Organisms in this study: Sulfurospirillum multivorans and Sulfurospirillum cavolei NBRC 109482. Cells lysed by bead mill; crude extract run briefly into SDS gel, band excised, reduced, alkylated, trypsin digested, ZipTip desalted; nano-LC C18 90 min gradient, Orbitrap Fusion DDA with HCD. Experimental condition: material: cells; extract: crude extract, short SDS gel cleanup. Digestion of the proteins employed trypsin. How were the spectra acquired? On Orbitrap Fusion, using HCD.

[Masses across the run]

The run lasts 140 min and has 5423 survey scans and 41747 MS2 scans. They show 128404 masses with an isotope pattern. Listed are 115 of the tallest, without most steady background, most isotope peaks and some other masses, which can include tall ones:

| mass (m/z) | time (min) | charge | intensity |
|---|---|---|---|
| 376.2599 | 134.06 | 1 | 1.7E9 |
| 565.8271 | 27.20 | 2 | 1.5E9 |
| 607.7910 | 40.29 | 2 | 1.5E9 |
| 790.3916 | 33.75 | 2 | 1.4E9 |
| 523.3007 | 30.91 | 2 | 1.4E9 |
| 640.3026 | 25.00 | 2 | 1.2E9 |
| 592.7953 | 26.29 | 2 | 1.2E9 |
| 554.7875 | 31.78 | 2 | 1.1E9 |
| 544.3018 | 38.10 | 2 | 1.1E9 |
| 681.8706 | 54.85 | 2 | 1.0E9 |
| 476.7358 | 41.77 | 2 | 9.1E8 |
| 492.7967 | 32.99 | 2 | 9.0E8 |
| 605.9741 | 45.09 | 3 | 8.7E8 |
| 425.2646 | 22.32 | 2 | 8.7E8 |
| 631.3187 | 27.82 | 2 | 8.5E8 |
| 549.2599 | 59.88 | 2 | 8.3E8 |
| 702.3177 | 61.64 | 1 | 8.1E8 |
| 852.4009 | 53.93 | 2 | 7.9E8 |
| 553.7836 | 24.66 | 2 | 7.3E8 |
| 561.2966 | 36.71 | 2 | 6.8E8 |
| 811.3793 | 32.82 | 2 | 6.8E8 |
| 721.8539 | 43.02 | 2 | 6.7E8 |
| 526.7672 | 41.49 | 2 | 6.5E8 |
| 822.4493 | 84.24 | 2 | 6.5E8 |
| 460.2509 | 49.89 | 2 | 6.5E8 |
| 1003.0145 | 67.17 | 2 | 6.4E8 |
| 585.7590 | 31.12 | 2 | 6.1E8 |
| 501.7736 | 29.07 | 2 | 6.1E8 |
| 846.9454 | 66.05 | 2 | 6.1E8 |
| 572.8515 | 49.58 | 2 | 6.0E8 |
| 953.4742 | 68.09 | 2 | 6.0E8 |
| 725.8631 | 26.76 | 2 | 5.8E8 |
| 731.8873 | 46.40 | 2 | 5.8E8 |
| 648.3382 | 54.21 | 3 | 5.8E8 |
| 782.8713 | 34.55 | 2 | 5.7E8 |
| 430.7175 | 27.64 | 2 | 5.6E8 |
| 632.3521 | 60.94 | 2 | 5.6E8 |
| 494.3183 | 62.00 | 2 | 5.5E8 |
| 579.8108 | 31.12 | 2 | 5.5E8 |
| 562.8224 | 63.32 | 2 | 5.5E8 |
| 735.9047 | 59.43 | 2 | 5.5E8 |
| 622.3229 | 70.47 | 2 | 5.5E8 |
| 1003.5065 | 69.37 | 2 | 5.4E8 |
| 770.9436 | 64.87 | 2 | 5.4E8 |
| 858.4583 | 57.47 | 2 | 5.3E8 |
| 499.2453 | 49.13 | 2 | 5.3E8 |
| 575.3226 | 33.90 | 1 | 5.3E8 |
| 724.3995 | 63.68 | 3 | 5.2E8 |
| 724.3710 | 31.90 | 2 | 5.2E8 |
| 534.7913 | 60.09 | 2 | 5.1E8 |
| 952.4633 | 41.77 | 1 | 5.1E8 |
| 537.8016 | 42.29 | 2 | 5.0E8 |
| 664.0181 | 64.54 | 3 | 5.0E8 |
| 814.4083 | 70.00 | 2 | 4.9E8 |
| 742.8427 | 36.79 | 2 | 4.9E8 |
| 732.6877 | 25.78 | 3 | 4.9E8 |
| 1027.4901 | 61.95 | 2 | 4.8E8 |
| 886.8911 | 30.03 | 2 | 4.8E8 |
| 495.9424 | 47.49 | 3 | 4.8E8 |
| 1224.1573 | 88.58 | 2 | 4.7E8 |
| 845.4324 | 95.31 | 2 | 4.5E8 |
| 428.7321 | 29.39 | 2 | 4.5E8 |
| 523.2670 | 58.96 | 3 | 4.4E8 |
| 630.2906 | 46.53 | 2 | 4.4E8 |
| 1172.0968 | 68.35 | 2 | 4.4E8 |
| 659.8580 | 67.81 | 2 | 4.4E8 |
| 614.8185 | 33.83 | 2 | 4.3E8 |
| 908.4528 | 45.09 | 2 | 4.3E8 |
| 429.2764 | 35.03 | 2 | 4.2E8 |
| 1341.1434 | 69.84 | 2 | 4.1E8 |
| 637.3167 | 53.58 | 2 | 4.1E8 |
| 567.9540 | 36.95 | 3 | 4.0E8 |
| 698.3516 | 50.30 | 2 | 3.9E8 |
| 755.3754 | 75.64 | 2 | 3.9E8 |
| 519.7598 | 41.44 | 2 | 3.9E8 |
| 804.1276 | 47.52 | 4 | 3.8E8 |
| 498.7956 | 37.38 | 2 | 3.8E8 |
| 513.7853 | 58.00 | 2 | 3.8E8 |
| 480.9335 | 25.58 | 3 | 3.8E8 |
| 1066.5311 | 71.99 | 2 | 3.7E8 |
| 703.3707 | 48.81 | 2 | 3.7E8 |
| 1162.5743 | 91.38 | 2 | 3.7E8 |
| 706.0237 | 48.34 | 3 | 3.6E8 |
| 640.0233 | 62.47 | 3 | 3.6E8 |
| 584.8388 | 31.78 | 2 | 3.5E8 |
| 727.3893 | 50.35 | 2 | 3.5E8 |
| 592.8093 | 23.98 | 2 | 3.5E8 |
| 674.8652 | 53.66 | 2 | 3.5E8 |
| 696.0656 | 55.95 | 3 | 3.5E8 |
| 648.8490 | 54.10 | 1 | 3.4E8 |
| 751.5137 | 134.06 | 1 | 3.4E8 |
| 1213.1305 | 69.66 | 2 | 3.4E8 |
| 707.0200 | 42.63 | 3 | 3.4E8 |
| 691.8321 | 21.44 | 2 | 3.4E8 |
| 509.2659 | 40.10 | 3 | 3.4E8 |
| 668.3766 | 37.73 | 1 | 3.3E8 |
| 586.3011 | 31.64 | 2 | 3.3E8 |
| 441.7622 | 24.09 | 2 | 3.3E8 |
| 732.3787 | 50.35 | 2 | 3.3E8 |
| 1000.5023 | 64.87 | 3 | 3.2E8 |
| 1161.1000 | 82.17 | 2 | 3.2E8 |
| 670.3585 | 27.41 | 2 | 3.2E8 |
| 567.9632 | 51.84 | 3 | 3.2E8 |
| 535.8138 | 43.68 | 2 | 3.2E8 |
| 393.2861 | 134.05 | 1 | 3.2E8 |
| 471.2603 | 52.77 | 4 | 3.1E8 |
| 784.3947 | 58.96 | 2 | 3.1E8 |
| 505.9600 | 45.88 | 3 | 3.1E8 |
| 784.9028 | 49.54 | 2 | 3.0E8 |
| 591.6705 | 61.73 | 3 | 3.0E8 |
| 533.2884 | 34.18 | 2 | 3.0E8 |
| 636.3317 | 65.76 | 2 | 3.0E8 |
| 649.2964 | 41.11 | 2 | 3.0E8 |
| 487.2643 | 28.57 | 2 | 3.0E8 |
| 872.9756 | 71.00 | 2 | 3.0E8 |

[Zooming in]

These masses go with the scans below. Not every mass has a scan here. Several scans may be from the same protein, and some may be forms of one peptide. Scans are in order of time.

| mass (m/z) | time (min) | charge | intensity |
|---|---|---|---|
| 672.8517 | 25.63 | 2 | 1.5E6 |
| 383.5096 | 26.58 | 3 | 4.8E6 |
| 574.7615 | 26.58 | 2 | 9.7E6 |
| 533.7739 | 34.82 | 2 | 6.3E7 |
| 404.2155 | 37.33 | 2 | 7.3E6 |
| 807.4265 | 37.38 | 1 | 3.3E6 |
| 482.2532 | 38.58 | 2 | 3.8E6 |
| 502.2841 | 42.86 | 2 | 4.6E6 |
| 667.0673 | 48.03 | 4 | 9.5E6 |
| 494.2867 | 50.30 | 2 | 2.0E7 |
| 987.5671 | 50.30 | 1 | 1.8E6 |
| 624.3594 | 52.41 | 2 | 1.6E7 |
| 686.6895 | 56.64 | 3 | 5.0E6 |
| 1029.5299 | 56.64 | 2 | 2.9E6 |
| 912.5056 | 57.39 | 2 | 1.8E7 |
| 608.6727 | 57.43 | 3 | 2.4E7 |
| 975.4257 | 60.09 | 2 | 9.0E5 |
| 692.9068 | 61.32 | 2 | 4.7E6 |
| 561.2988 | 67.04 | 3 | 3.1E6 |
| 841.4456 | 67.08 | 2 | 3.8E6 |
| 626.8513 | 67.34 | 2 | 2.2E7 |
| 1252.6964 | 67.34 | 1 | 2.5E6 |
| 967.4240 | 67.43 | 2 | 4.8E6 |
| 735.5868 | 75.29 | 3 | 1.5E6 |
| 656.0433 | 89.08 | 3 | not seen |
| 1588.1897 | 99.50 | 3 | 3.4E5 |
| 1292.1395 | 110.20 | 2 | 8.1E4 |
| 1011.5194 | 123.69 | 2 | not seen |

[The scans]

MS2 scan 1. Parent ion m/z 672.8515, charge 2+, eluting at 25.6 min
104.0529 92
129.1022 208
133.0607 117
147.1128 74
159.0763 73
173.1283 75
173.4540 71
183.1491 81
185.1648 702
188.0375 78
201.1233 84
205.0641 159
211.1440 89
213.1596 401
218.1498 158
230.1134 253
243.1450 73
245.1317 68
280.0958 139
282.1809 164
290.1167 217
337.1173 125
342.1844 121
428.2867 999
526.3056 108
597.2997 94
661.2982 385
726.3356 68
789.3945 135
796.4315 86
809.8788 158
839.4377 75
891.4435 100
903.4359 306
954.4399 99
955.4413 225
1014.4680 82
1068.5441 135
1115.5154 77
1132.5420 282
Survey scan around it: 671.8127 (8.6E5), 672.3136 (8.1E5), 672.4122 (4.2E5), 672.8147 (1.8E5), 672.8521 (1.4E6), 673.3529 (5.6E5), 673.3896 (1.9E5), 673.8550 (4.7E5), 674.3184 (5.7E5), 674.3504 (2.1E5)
Top hit: LVTQNKPNLGM[Oxidation]N [0.99]
Assigned peaks: 104.0529 -> immonium M | 133.0607 -> y1 | 173.1283 -> internal VT-CO | 185.1648 -> a2 | 201.1233 -> internal VT | 205.0641 -> internal GM[Oxidation] | 213.1596 -> b2 | 230.1134 -> internal TQ | 243.1450 -> internal NK | 280.0958 -> y2 | 337.1173 -> y3 | 597.2997 -> y6-CH4SO | 661.2982 -> y6 | 789.3945 -> y7 | 839.4377 -> y8-CH4SO | 903.4359 -> y8 | 1014.4680 -> y9-NH3 | 1068.5441 -> y10-CH4SO | 1115.5154 -> y10-NH3 | 1132.5420 -> y10

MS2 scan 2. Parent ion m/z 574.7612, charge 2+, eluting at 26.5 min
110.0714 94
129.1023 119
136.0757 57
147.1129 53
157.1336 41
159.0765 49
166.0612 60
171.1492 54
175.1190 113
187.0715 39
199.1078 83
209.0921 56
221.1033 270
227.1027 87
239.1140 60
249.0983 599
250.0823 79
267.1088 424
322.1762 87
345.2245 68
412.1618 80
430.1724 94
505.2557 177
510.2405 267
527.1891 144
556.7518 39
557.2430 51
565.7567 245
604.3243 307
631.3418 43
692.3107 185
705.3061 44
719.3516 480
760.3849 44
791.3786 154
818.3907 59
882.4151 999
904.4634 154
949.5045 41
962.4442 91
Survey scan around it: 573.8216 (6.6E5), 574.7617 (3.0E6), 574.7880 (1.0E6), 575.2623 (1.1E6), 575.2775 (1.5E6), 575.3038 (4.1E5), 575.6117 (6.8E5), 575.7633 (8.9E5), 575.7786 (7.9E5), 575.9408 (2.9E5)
Top hit: EHYDVC[Carbamidomethyl]GIR [0.99]
Assigned peaks: 110.0714 -> immonium H | 136.0757 -> immonium Y | 175.1190 -> y1 | 239.1140 -> a2 | 249.0983 -> b2-H2O | 267.1088 -> b2 | 345.2245 -> y3 | 412.1618 -> b3-H2O | 430.1724 -> b3 | 505.2557 -> y4 | 510.2405 -> y8^2+ | 527.1891 -> b4-H2O | 565.7567 -> p-H2O^2+ | 604.3243 -> y5 | 719.3516 -> y6 | 882.4151 -> y7

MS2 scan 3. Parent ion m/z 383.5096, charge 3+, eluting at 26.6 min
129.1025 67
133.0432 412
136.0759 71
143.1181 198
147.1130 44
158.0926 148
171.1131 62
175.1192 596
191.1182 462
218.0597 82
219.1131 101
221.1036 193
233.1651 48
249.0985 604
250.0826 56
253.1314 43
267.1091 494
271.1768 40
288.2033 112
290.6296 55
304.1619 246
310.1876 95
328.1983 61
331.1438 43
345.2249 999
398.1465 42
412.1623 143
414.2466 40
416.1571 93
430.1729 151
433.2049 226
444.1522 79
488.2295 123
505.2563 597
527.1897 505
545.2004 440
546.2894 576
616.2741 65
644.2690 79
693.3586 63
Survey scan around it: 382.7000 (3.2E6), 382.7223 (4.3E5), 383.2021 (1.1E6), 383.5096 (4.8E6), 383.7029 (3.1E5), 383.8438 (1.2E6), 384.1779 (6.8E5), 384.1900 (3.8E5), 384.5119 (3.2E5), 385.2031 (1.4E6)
The same neutral mass as scan 2, in a different charge state and at about the same time. Shared peaks include scan 2's b2, b3, y1, y3 and y4.
Top hit: EHYDVC[Carbamidomethyl]GIR [0.99]
Assigned peaks: 133.0432 -> immonium C(cam) | 136.0759 -> immonium Y | 143.1181 -> internal GI-CO | 158.0926 -> y1-NH3 | 171.1131 -> internal GI | 175.1192 -> y1 | 218.0597 -> internal C[Carbamidomethyl]G | 249.0985 -> b2-H2O | 253.1314 -> y4^2+ | 267.1091 -> b2 | 271.1768 -> y2-NH3 | 288.2033 -> y2 | 328.1983 -> y3-NH3 | 331.1438 -> internal C[Carbamidomethyl]GI | 345.2249 -> y3 | 412.1623 -> b3-H2O | 416.1571 -> internal HYD | 430.1729 -> b3 | 488.2295 -> y4-NH3 | 505.2563 -> y4 | 527.1897 -> b4-H2O | 545.2004 -> b4 | 616.2741 -> a5 | 644.2690 -> b5

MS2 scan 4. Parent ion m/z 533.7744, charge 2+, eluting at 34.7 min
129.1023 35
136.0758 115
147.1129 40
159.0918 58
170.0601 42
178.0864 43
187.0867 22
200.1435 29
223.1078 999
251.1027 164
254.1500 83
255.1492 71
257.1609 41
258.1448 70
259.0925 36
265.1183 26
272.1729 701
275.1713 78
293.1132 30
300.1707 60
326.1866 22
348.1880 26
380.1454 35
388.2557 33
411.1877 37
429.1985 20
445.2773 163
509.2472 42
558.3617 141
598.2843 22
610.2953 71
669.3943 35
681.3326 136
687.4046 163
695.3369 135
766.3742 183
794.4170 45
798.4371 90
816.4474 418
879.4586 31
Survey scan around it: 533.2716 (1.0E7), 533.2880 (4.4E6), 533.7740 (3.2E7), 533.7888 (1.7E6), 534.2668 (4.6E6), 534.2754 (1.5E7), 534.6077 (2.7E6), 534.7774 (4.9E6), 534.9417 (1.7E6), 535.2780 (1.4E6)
Top hit: SYEELGLQK [0.99]
Assigned peaks: 129.1023 -> y1-H2O | 136.0758 -> immonium Y | 147.1129 -> y1 | 223.1078 -> a2 | 251.1027 -> b2 | 257.1609 -> y2-H2O | 258.1448 -> y2-NH3 | 259.0925 -> internal EE | 265.1183 -> internal YE-CO | 275.1713 -> y2 | 293.1132 -> internal YE | 380.1454 -> b3 | 388.2557 -> y3 | 429.1985 -> internal EELG | 445.2773 -> y4 | 558.3617 -> y5 | 669.3943 -> y6-H2O | 687.4046 -> y6 | 798.4371 -> y7-H2O | 816.4474 -> y7
Likely also present: WIAPSYNSK, charge 2, m/z 533.27; its peaks: 300.1707 -> b2 | 348.1880 -> y3 | 598.2843 -> y5 | 695.3369 -> y6 | 766.3742 -> y7 | 879.4586 -> y8

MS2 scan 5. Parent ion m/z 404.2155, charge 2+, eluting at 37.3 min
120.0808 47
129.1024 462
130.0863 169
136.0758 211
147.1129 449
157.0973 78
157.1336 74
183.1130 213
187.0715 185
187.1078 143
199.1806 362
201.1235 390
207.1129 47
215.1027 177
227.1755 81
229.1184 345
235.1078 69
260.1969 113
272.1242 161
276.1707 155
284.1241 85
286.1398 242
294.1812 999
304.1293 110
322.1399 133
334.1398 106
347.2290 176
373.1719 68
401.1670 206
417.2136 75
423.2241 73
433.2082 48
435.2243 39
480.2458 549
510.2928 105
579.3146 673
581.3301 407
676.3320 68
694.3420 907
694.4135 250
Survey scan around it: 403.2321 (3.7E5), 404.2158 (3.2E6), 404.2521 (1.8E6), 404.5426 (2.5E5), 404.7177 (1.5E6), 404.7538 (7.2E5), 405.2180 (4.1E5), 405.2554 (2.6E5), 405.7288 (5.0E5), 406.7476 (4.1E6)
Top hit: IDVGEFK [0.99]
Assigned peaks: 120.0808 -> immonium F | 129.1024 -> y1-H2O | 130.0863 -> y1-NH3 | 147.1129 -> y1 | 157.0973 -> internal VG | 187.0715 -> internal GE | 187.1078 -> internal DV-CO | 201.1235 -> a2 | 215.1027 -> internal DV | 229.1184 -> b2 | 272.1242 -> internal DVG | 276.1707 -> y2-H2O | 286.1398 -> internal VGE | 294.1812 -> y2 | 334.1398 -> internal GEF | 401.1670 -> internal DVGE | 423.2241 -> y3 | 433.2082 -> internal VGEF | 480.2458 -> y4 | 579.3146 -> y5 | 676.3320 -> y6-H2O | 694.3420 -> y6

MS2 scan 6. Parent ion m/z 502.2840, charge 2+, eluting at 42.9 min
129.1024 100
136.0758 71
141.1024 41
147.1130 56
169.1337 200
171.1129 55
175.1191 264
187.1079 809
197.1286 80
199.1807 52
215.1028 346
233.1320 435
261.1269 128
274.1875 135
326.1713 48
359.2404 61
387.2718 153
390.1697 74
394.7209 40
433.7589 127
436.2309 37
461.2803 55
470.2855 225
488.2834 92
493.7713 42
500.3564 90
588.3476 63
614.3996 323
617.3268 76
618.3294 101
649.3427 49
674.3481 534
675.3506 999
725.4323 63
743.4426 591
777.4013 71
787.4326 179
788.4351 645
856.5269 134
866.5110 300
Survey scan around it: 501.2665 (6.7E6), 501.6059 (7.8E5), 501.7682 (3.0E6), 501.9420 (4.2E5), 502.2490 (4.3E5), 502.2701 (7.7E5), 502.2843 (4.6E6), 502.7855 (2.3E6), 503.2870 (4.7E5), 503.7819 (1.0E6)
Top hit: M[Oxidation]LENLIVR [0.99]
Assigned peaks: 175.1191 -> y1 | 197.1286 -> b2-CH4SO | 233.1320 -> a2 | 261.1269 -> b2 | 274.1875 -> y2 | 326.1713 -> b3-CH4SO | 387.2718 -> y3 | 390.1697 -> b3 | 470.2855 -> p-CH4SO^2+ | 493.7713 -> p-NH3^2+ | 500.3564 -> y4 | 614.3996 -> y5 | 725.4323 -> y6-H2O | 743.4426 -> y6 | 856.5269 -> y7
Likely also present: DVIGEELAR, charge 2, m/z 501.27; its peaks: 215.1028 -> b2 | 359.2404 -> y3 | 488.2834 -> y4 | 617.3268 -> y5 | 674.3481 -> y6 | 787.4326 -> y7

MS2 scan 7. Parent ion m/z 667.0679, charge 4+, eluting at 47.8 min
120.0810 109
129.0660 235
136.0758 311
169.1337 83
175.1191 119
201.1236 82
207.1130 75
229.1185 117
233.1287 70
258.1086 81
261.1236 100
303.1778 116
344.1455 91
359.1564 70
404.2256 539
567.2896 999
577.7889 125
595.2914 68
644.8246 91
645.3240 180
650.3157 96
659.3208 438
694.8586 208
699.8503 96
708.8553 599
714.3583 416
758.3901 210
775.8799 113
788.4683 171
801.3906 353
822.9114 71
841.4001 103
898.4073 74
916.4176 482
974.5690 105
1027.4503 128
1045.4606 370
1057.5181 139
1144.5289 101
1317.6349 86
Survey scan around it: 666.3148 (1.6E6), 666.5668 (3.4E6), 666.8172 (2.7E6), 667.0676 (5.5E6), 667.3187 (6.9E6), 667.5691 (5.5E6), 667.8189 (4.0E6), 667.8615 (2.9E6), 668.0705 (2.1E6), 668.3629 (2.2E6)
Top hit: not identified

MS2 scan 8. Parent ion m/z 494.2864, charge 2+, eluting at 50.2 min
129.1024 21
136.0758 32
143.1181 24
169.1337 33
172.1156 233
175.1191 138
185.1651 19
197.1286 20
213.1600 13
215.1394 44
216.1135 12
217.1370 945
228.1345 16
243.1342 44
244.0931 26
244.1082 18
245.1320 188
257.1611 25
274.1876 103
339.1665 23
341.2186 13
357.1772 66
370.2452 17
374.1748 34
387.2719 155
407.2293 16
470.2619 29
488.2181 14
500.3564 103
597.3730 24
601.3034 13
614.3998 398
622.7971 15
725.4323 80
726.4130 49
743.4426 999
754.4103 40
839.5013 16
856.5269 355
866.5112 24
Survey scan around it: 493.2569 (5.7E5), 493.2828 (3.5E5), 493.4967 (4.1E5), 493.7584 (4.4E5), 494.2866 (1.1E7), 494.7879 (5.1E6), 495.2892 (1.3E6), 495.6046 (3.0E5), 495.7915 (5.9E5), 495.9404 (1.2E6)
Compared with scan 6, the neutral mass is about 16.00 Da lighter. Shared peaks include that scan's y1, y2, y3, y4, y5, y6 and y7. Moved by the same mass: scan 6's b2 to 245.1320, b3 to 374.1748.
Top hit: MLENLIVR [0.99]
Assigned peaks: 175.1191 -> y1 | 185.1651 -> internal IV-CO | 213.1600 -> internal IV | 215.1394 -> internal LE-CO | 217.1370 -> a2 | 228.1345 -> internal NL | 243.1342 -> internal LE | 244.0931 -> internal EN | 245.1320 -> b2 | 257.1611 -> y2-NH3 | 274.1876 -> y2 | 339.1665 -> internal LEN-H2O | 341.2186 -> internal NLI | 357.1772 -> internal LEN | 370.2452 -> y3-NH3 | 374.1748 -> b3 | 387.2719 -> y3 | 470.2619 -> internal LENL | 488.2181 -> b4 | 500.3564 -> y4 | 597.3730 -> y5-NH3 | 601.3034 -> b5 | 614.3998 -> y5 | 725.4323 -> y6-H2O | 726.4130 -> y6-NH3 | 743.4426 -> y6 | 839.5013 -> y7-NH3 | 856.5269 -> y7

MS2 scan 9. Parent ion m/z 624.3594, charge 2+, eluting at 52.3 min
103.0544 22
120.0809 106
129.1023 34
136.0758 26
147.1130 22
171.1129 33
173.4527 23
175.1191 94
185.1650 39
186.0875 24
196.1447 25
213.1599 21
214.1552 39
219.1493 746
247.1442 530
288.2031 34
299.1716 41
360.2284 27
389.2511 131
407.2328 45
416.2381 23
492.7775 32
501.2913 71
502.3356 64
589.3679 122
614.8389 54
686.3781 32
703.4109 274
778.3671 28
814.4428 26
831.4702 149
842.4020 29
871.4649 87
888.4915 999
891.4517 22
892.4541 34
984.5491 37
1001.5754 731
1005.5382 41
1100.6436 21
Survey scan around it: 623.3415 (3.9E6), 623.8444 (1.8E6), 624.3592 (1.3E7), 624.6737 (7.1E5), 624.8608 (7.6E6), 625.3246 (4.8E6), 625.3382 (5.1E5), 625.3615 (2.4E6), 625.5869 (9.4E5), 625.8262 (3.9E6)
Top hit: FVIGQNSITIR [0.99]
Assigned peaks: 120.0809 -> immonium F | 171.1129 -> internal IG | 175.1191 -> y1 | 185.1650 -> internal VI-CO | 186.0875 -> internal GQ | 213.1599 -> internal VI | 219.1493 -> a2 | 247.1442 -> b2 | 288.2031 -> y2 | 299.1716 -> internal IGQ | 360.2284 -> b3 | 389.2511 -> y3 | 407.2328 -> y7-H2O^2+ | 416.2381 -> y7^2+ | 492.7775 -> y9-NH3^2+ | 501.2913 -> y9^2+ | 502.3356 -> y4 | 589.3679 -> y5 | 686.3781 -> y6-NH3 | 703.4109 -> y6 | 814.4428 -> y7-NH3 | 831.4702 -> y7 | 871.4649 -> y8-NH3 | 888.4915 -> y8 | 984.5491 -> y9-NH3 | 1001.5754 -> y9 | 1100.6436 -> y10

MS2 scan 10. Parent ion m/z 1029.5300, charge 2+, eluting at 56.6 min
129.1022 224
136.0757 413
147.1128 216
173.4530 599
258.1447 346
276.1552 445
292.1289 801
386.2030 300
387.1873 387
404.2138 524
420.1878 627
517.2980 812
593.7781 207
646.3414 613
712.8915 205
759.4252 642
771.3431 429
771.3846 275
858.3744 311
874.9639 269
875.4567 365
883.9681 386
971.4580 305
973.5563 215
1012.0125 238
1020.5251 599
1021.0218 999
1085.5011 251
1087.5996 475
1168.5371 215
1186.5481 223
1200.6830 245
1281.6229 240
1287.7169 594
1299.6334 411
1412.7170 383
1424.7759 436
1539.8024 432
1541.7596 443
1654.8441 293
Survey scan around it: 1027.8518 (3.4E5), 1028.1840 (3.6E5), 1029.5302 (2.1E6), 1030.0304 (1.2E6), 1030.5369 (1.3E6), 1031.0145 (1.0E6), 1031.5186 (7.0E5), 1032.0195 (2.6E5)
Top hit: YQQVDHSINTILELQEK [0.99]
Assigned peaks: 129.1022 -> y1-H2O | 136.0757 -> immonium Y | 147.1128 -> y1 | 258.1447 -> y2-H2O | 276.1552 -> y2 | 292.1289 -> b2 | 386.2030 -> y3-H2O | 387.1873 -> y3-NH3 | 404.2138 -> y3 | 420.1878 -> b3 | 517.2980 -> y4 | 593.7781 -> b10^2+ | 646.3414 -> y5 | 712.8915 -> y12^2+ | 759.4252 -> y6 | 771.3431 -> b6 | 771.3846 -> b13^2+ | 858.3744 -> b7 | 874.9639 -> y15-H2O^2+ | 875.4567 -> y15-NH3^2+ | 883.9681 -> y15^2+ | 971.4580 -> b8 | 973.5563 -> y8 | 1020.5251 -> p-H2O^2+ | 1021.0218 -> p-NH3^2+ | 1085.5011 -> b9 | 1087.5996 -> y9 | 1168.5371 -> b10-H2O | 1186.5481 -> b10 | 1200.6830 -> y10 | 1281.6229 -> b11-H2O | 1287.7169 -> y11 | 1299.6334 -> b11 | 1412.7170 -> b12 | 1424.7759 -> y12 | 1539.8024 -> y13 | 1541.7596 -> b13 | 1654.8441 -> b14

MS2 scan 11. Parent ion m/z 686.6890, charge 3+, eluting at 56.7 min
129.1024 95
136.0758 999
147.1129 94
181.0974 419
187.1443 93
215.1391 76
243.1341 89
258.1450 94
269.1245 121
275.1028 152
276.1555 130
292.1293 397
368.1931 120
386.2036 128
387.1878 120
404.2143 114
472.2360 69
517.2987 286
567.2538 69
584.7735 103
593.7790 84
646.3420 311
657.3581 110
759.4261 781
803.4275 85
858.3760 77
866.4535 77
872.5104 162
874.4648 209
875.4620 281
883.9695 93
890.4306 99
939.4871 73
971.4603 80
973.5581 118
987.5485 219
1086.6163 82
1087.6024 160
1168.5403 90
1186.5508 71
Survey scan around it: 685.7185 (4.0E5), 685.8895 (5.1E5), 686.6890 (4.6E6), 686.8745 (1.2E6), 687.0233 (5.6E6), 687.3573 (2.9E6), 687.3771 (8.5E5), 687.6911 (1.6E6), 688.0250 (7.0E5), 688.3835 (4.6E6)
Same neutral mass as scan 10, at another charge and at about the same time. Recurring here: that scan's y2, y3, y4, y5, y6, y8, y9 and y15^2+.
Top hit: YQQVDHSINTILELQEK [0.99]
Assigned peaks: 129.1024 -> y1-H2O | 136.0758 -> immonium Y | 147.1129 -> y1 | 187.1443 -> internal TI-CO | 215.1391 -> internal TI | 243.1341 -> internal LE | 258.1450 -> y2-H2O | 275.1028 -> b2-NH3 | 276.1555 -> y2 | 292.1293 -> b2 | 386.2036 -> y3-H2O | 387.1878 -> y3-NH3 | 404.2143 -> y3 | 517.2987 -> y4 | 584.7735 -> b10-H2O^2+ | 593.7790 -> b10^2+ | 646.3420 -> y5 | 759.4261 -> y6 | 858.3760 -> b7 | 872.5104 -> y7 | 875.4620 -> y15-NH3^2+ | 883.9695 -> y15^2+ | 939.4871 -> y16-NH3^2+ | 971.4603 -> b8 | 973.5581 -> y8 | 1087.6024 -> y9 | 1168.5403 -> b10-H2O | 1186.5508 -> b10

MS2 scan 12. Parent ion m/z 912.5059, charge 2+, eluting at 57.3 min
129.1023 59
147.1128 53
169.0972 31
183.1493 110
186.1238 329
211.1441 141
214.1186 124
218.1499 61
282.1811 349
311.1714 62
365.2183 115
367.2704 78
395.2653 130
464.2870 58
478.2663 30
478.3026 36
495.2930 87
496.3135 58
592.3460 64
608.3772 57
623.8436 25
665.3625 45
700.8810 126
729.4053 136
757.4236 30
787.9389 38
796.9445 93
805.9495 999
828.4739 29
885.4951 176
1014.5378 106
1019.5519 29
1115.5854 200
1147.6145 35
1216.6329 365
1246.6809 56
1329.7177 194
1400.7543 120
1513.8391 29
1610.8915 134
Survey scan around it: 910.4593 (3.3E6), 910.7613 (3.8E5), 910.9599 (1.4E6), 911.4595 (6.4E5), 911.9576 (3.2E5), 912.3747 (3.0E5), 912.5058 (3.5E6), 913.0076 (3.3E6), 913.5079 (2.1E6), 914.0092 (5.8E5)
Top hit: NVPLALTTEGVHQVFAK [0.99]
Assigned peaks: 129.1023 -> y1-H2O | 147.1128 -> y1 | 183.1493 -> internal PL-CO | 186.1238 -> a2 | 211.1441 -> internal PL | 214.1186 -> b2 | 218.1499 -> y2 | 282.1811 -> internal PLA | 311.1714 -> b3 | 365.2183 -> y3 | 395.2653 -> internal PLAL | 464.2870 -> y4 | 478.2663 -> b5-NH3 | 495.2930 -> b5 | 496.3135 -> internal PLALT | 592.3460 -> y5 | 608.3772 -> b6 | 665.3625 -> y12^2+ | 700.8810 -> y13^2+ | 729.4053 -> y6 | 757.4236 -> y14^2+ | 796.9445 -> y15-H2O^2+ | 805.9495 -> y15^2+ | 828.4739 -> y7 | 885.4951 -> y8 | 1014.5378 -> y9 | 1115.5854 -> y10 | 1216.6329 -> y11 | 1329.7177 -> y12 | 1400.7543 -> y13 | 1513.8391 -> y14 | 1610.8915 -> y15

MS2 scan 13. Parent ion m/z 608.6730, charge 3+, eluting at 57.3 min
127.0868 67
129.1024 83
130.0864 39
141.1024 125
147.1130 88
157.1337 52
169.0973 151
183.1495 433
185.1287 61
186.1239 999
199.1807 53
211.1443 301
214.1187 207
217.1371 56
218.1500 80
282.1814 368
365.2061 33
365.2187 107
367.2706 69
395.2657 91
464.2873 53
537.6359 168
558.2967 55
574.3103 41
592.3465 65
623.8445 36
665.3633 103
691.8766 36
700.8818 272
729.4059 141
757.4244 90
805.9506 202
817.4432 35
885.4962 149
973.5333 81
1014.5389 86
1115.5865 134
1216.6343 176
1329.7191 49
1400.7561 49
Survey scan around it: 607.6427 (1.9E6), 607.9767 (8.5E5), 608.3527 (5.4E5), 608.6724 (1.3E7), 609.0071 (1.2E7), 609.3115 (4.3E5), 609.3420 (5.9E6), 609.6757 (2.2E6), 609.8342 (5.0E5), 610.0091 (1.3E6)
The same neutral mass as scan 12, at another charge and at about the same time. Shared peaks include that scan's y10, y11, y12, y12^2+, y13, y13^2+, y14^2+ and y15^2+.
Top hit: NVPLALTTEGVHQVFAK [0.99]
Assigned peaks: 129.1024 -> y1-H2O | 130.0864 -> y1-NH3 | 147.1130 -> y1 | 157.1337 -> internal LA-CO | 183.1495 -> internal PL-CO | 185.1287 -> internal LA | 186.1239 -> a2 | 211.1443 -> internal PL | 214.1187 -> b2 | 218.1500 -> y2 | 282.1814 -> internal PLA | 365.2061 -> y6^2+ | 365.2187 -> y3 | 395.2657 -> internal PLAL | 464.2873 -> y4 | 537.6359 -> y15^3+ | 558.2967 -> y10^2+ | 592.3465 -> y5 | 665.3633 -> y12^2+ | 691.8766 -> y13-H2O^2+ | 700.8818 -> y13^2+ | 729.4059 -> y6 | 757.4244 -> y14^2+ | 805.9506 -> y15^2+ | 885.4962 -> y8 | 1014.5389 -> y9 | 1115.5865 -> y10 | 1216.6343 -> y11 | 1329.7191 -> y12 | 1400.7561 -> y13

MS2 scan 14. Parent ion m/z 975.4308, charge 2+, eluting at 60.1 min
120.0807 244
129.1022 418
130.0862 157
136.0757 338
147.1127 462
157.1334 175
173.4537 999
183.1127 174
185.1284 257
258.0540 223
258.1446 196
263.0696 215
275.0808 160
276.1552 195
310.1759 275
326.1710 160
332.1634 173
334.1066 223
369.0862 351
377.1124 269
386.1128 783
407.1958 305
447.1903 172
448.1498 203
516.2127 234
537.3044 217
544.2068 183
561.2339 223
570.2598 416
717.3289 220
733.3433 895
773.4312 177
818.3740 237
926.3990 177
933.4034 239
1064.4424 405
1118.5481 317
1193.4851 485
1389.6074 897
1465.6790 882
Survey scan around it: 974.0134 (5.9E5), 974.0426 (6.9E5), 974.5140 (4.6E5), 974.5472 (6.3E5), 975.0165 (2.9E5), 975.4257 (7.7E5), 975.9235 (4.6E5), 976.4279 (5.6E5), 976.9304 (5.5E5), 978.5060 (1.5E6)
Top hit: IAM[Oxidation]DNPVEMDTFYMEK [0.90]
Assigned peaks: 120.0807 -> immonium F | 129.1022 -> y1-H2O | 130.0862 -> y1-NH3 | 136.0757 -> immonium Y | 147.1127 -> y1 | 157.1334 -> a2 | 185.1284 -> b2 | 258.1446 -> y2-H2O | 263.0696 -> internal M[Oxidation]D | 276.1552 -> y2 | 326.1710 -> internal PVE | 332.1634 -> b3 | 334.1066 -> internal AM[Oxidation]D | 377.1124 -> internal M[Oxidation]DN | 407.1958 -> y3 | 447.1903 -> b4 | 448.1498 -> internal AM[Oxidation]DN | 544.2068 -> b5-NH3 | 561.2339 -> b5 | 570.2598 -> y4 | 717.3289 -> y5 | 818.3740 -> y6 | 933.4034 -> y7 | 1064.4424 -> y8 | 1193.4851 -> y9 | 1389.6074 -> y11

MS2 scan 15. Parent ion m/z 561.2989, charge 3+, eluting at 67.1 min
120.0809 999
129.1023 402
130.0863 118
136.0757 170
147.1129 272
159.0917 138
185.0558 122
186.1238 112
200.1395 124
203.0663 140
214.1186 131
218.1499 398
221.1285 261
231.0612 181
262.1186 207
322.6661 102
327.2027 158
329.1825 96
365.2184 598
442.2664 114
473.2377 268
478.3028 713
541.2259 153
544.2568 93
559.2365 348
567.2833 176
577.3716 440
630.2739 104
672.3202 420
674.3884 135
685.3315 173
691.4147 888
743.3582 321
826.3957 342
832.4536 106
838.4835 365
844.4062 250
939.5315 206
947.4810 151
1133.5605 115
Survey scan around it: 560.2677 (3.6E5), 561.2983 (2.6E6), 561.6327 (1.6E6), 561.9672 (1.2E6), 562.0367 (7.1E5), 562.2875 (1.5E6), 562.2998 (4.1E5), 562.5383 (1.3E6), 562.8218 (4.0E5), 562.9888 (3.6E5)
Top hit: DDAKEIATFNVLFAK [0.99]
Assigned peaks: 120.0809 -> immonium F | 129.1023 -> y1-H2O | 130.0863 -> y1-NH3 | 147.1129 -> y1 | 186.1238 -> internal NV-CO | 200.1395 -> y2-H2O | 203.0663 -> a2 | 214.1186 -> internal NV | 218.1499 -> y2 | 231.0612 -> b2 | 262.1186 -> internal FN | 327.2027 -> internal NVL | 329.1825 -> internal AKE | 365.2184 -> y3 | 442.2664 -> internal AKEI | 478.3028 -> y4 | 541.2259 -> b5-H2O | 544.2568 -> b10-H2O^2+ | 559.2365 -> b5 | 577.3716 -> y5 | 672.3202 -> b6 | 674.3884 -> y6-NH3 | 691.4147 -> y6 | 743.3582 -> b7 | 826.3957 -> b8-H2O | 838.4835 -> y7 | 844.4062 -> b8 | 939.5315 -> y8
Likely also present: EHGTFLLNSIWDADETIKR, charge 4, m/z 562.04; its peaks: 685.3315 -> b6 | 832.4536 -> y7 | 947.4810 -> y8 | 1133.5605 -> y9

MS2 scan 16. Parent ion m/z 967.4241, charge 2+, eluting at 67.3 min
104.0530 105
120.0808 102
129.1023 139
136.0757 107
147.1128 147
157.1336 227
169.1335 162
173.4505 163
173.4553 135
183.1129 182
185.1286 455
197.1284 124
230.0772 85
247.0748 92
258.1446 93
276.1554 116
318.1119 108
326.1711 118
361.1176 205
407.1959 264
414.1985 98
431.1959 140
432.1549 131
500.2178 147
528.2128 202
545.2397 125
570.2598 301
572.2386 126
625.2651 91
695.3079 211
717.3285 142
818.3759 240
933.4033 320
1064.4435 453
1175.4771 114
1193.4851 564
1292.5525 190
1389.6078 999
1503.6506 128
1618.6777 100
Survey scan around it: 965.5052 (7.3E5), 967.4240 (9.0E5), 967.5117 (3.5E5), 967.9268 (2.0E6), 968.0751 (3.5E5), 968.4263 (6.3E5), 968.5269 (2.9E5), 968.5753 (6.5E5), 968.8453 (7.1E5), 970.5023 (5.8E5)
Against scan 14, this peptide measures about 16.01 Da lighter. Shared peaks include that scan's y3, y4, y5, y6, y7, y8, y9 and y11.
Top hit: IAMDNPVEMDTFYMEK [0.99]
Assigned peaks: 104.0530 -> immonium M | 120.0808 -> immonium F | 129.1023 -> y1-H2O | 136.0757 -> immonium Y | 147.1128 -> y1 | 157.1336 -> a2 | 169.1335 -> internal PV-CO | 185.1286 -> b2 | 197.1284 -> internal PV | 230.0772 -> internal DN | 247.0748 -> internal MD | 258.1446 -> y2-H2O | 276.1554 -> y2 | 318.1119 -> internal AMD | 326.1711 -> internal PVE | 361.1176 -> internal MDN | 407.1959 -> y3 | 431.1959 -> b4 | 432.1549 -> internal AMDN | 528.2128 -> b5-NH3 | 545.2397 -> b5 | 570.2598 -> y4 | 572.2386 -> internal PVEMD | 625.2651 -> b6-NH3 | 695.3079 -> y11^2+ | 717.3285 -> y5 | 818.3759 -> y6 | 933.4033 -> y7 | 1064.4435 -> y8 | 1175.4771 -> y9-H2O | 1193.4851 -> y9 | 1292.5525 -> y10 | 1389.6078 -> y11 | 1503.6506 -> y12 | 1618.6777 -> y13

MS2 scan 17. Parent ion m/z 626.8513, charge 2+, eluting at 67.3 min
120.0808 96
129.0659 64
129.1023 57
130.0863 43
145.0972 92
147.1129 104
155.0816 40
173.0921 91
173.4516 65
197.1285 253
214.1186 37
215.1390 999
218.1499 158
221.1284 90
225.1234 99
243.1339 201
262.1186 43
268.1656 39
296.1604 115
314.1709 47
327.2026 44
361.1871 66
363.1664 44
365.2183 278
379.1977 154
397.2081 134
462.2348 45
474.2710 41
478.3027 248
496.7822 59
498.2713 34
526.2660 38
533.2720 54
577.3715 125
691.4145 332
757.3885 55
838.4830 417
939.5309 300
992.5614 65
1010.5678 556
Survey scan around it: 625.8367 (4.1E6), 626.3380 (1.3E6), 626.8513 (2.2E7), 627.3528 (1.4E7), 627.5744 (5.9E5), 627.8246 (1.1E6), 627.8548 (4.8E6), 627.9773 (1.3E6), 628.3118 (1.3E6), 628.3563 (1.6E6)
Against scan 15, the neutral mass is about 429.19 Da lighter. Recurring here: that scan's y1, y2, y3, y4, y5, y6, y7 and y8. Moved by the same mass: scan 15's b6 to 243.1339 (b2 here), b7 to 314.1709 (b3 here).
Top hit: EIATFNVLFAK [0.99]
Assigned peaks: 120.0808 -> immonium F | 129.1023 -> y1-H2O | 130.0863 -> y1-NH3 | 145.0972 -> internal AT-CO | 147.1129 -> y1 | 155.0816 -> internal AT-H2O | 173.0921 -> internal AT | 214.1186 -> internal NV | 215.1390 -> a2 | 218.1499 -> y2 | 225.1234 -> b2-H2O | 243.1339 -> b2 | 262.1186 -> internal FN | 296.1604 -> b3-H2O | 314.1709 -> b3 | 327.2026 -> internal NVL | 361.1871 -> internal FNV | 363.1664 -> internal TFN | 365.2183 -> y3 | 397.2081 -> b4-H2O | 462.2348 -> internal TFNV | 474.2710 -> internal FNVL | 478.3027 -> y4 | 496.7822 -> y9-H2O^2+ | 577.3715 -> y5 | 691.4145 -> y6 | 757.3885 -> b7-H2O | 838.4830 -> y7 | 939.5309 -> y8 | 992.5614 -> y9-H2O | 1010.5678 -> y9

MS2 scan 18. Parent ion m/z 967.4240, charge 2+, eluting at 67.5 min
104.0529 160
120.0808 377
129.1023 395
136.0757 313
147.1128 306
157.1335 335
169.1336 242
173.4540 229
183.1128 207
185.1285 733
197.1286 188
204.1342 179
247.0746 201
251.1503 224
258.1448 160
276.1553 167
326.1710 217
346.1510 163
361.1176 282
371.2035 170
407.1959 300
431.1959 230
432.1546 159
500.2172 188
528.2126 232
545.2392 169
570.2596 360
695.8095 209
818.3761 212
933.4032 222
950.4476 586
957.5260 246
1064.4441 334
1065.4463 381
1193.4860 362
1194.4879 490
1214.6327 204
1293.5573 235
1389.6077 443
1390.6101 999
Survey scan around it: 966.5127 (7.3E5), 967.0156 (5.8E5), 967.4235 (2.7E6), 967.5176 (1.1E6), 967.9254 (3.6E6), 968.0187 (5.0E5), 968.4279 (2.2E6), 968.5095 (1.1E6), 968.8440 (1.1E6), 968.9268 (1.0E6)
The same precursor as scan 16 and at about the same time. The peaks in common include that scan's y2, y3, y4, y6, y7, y8, y9 and y11.
Top hit: IAMDNPVEMDTFYMEK [0.99]
Assigned peaks: 104.0529 -> immonium M | 120.0808 -> immonium F | 129.1023 -> y1-H2O | 136.0757 -> immonium Y | 147.1128 -> y1 | 157.1335 -> a2 | 169.1336 -> internal PV-CO | 185.1285 -> b2 | 197.1286 -> internal PV | 247.0746 -> internal MD | 258.1448 -> y2-H2O | 276.1553 -> y2 | 326.1710 -> internal PVE | 361.1176 -> internal MDN | 407.1959 -> y3 | 431.1959 -> b4 | 432.1546 -> internal AMDN | 528.2126 -> b5-NH3 | 545.2392 -> b5 | 570.2596 -> y4 | 818.3761 -> y6 | 933.4032 -> y7 | 1064.4441 -> y8 | 1065.4463 -> y8 13C | 1193.4860 -> y9 | 1194.4879 -> y9 13C | 1389.6077 -> y11

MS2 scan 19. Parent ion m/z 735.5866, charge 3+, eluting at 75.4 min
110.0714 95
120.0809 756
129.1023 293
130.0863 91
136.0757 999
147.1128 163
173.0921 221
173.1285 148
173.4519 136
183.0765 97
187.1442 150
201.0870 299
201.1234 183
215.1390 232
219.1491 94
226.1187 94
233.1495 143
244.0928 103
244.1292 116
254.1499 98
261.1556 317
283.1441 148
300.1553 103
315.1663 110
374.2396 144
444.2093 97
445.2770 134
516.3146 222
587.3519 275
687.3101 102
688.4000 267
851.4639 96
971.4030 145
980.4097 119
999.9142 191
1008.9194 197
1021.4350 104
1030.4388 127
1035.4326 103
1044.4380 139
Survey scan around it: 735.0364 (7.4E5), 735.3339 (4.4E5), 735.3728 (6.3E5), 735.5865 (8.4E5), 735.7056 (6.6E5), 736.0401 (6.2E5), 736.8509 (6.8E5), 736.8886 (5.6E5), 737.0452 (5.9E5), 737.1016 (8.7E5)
Top hit: unknown

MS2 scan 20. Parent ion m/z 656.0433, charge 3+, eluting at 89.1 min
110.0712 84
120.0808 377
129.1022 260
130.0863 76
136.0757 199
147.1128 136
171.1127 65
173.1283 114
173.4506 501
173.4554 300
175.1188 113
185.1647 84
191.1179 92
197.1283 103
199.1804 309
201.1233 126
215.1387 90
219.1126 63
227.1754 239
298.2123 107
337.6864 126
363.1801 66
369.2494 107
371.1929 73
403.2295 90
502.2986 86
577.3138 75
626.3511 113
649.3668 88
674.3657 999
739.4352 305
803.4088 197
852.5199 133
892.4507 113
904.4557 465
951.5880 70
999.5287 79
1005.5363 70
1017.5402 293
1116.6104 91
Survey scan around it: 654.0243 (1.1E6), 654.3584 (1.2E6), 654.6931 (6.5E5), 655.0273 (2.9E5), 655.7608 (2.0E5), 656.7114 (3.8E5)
Top hit: unidentified
A peptide near this m/z would explain some peaks: AFSIEMEGVIDQFVANAK, charge 3, m/z 657.00; its peaks: 147.1128 -> y1 | 219.1126 -> b2 | 403.2295 -> y4 | 502.2986 -> y5 | 649.3668 -> y6 | 892.4507 -> y8 | 1005.5363 -> y9

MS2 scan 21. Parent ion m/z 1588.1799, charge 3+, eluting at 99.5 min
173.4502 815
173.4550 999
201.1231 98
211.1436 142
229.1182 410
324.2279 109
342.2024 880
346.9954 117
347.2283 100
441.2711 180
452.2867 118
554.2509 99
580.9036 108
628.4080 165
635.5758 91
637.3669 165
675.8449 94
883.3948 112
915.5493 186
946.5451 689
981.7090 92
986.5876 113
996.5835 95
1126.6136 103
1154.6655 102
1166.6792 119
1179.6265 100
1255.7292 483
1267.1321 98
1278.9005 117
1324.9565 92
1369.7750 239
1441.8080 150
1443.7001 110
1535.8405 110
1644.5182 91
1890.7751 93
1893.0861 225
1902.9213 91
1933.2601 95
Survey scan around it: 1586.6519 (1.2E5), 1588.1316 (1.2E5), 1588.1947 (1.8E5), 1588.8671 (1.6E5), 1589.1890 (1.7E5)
Top hit: no reliable match

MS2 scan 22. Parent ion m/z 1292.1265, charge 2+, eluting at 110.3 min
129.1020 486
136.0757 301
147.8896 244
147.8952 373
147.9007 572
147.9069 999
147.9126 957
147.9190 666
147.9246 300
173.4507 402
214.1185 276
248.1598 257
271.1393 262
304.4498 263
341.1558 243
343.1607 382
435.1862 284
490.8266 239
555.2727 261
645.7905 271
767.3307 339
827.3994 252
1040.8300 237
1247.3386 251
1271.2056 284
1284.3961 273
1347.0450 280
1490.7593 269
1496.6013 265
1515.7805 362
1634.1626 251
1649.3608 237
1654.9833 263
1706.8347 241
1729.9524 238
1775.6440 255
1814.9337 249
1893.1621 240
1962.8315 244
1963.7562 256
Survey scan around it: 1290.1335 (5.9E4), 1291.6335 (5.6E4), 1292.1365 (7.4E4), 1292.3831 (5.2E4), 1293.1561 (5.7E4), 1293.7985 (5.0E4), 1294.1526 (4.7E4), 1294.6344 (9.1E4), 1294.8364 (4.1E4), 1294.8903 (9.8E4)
Top hit: GDVAVNYNLYSSGMHVETIERTK [0.60]; else something unlisted [0.40]
Assigned peaks: 129.1020 -> y1-H2O | 136.0757 -> immonium Y | 248.1598 -> y2 | 343.1607 -> b4

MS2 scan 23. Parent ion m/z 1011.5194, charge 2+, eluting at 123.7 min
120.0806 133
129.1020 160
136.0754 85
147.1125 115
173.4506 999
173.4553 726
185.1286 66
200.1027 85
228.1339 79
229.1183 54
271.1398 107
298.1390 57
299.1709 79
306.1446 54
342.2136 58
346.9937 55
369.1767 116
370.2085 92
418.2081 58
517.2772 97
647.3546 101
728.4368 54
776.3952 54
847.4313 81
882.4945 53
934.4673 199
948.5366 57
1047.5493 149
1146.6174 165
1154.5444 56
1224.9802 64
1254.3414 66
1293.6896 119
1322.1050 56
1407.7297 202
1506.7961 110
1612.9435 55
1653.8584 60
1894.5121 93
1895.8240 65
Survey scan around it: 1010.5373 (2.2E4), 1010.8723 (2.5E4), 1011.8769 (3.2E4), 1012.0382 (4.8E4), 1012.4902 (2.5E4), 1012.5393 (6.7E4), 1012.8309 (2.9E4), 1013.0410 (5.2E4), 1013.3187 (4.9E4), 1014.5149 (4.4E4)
Top hit: unassigned

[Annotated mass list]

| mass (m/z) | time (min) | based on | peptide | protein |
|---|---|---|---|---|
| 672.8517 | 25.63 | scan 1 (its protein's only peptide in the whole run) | LVTQNKPNLGM[Oxidation]N | Uncharacterized protein (A0AA86AMX7) (rests on one peptide) |
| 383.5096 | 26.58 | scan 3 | EHYDVC[Carbamidomethyl]GIR | Acetyltransferase (A0AA86ANL0) |
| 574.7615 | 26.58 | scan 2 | EHYDVC[Carbamidomethyl]GIR | Acetyltransferase (A0AA86ANL0) |
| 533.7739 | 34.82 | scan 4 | SYEELGLQK | Acetyltransferase (A0AA86ANL0) |
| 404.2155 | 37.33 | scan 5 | IDVGEFK | FixH domain-containing protein (A0AA86E0L9) |
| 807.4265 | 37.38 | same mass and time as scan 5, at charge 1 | IDVGEFK | FixH domain-containing protein (A0AA86E0L9) |
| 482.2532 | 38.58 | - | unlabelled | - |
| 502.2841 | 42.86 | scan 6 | M[Oxidation]LENLIVR | Acetyltransferase (A0AA86ANL0) |
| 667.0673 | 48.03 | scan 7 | unlabelled | - |
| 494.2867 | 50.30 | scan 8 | MLENLIVR | Acetyltransferase (A0AA86ANL0) |
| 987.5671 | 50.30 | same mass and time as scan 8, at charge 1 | MLENLIVR | Acetyltransferase (A0AA86ANL0) |
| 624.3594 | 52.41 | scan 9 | FVIGQNSITIR | FixH domain-containing protein (A0AA86E0L9) |
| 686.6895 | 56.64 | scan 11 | YQQVDHSINTILELQEK | FixH domain-containing protein (A0AA86E0L9) |
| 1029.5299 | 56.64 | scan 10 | YQQVDHSINTILELQEK | FixH domain-containing protein (A0AA86E0L9) |
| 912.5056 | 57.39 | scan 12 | NVPLALTTEGVHQVFAK | Acetyltransferase (A0AA86ANL0) |
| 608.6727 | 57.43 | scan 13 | NVPLALTTEGVHQVFAK | Acetyltransferase (A0AA86ANL0) |
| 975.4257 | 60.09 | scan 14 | IAM[Oxidation]DNPVEMDTFYMEK | FixH domain-containing protein (A0AA86E0L9) |
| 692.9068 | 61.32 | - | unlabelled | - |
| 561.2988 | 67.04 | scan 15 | DDAKEIATFNVLFAK | Acetyltransferase (A0AA86ANL0) |
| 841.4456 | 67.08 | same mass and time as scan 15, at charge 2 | DDAKEIATFNVLFAK | Acetyltransferase (A0AA86ANL0) |
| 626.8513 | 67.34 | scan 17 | EIATFNVLFAK | Acetyltransferase (A0AA86ANL0) |
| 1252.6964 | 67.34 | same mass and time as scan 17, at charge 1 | EIATFNVLFAK | Acetyltransferase (A0AA86ANL0) |
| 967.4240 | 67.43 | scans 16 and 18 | IAMDNPVEMDTFYMEK | FixH domain-containing protein (A0AA86E0L9) |
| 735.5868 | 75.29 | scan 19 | unlabelled | - |
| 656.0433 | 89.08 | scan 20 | unlabelled | - |
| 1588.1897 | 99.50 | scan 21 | unlabelled | - |
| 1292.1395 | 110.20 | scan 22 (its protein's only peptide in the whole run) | GDVAVNYNLYSSGMHVETIERTK (uncertain) | TolC family protein (A0A2D3W4K0), if the peptide is right (rests on one peptide) |
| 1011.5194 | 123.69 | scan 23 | unlabelled | - |

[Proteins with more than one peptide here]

- Scans 2, 3, 4, 6, 8, 12, 13, 15 and 17: 6 peptides of Acetyltransferase (SMUL_2326, A0AA86ANL0). These scans cover residues 1-8, 13-27, 33-49, 113-121 and 134-142 of its 152 residues.
- Scans 5, 9, 10, 11, 14, 16 and 18: 4 peptides of FixH domain-containing protein (SMUL_2649, A0AA86E0L9). These scans cover residues 32-64, 78-88 and 147-153 of its 164 residues.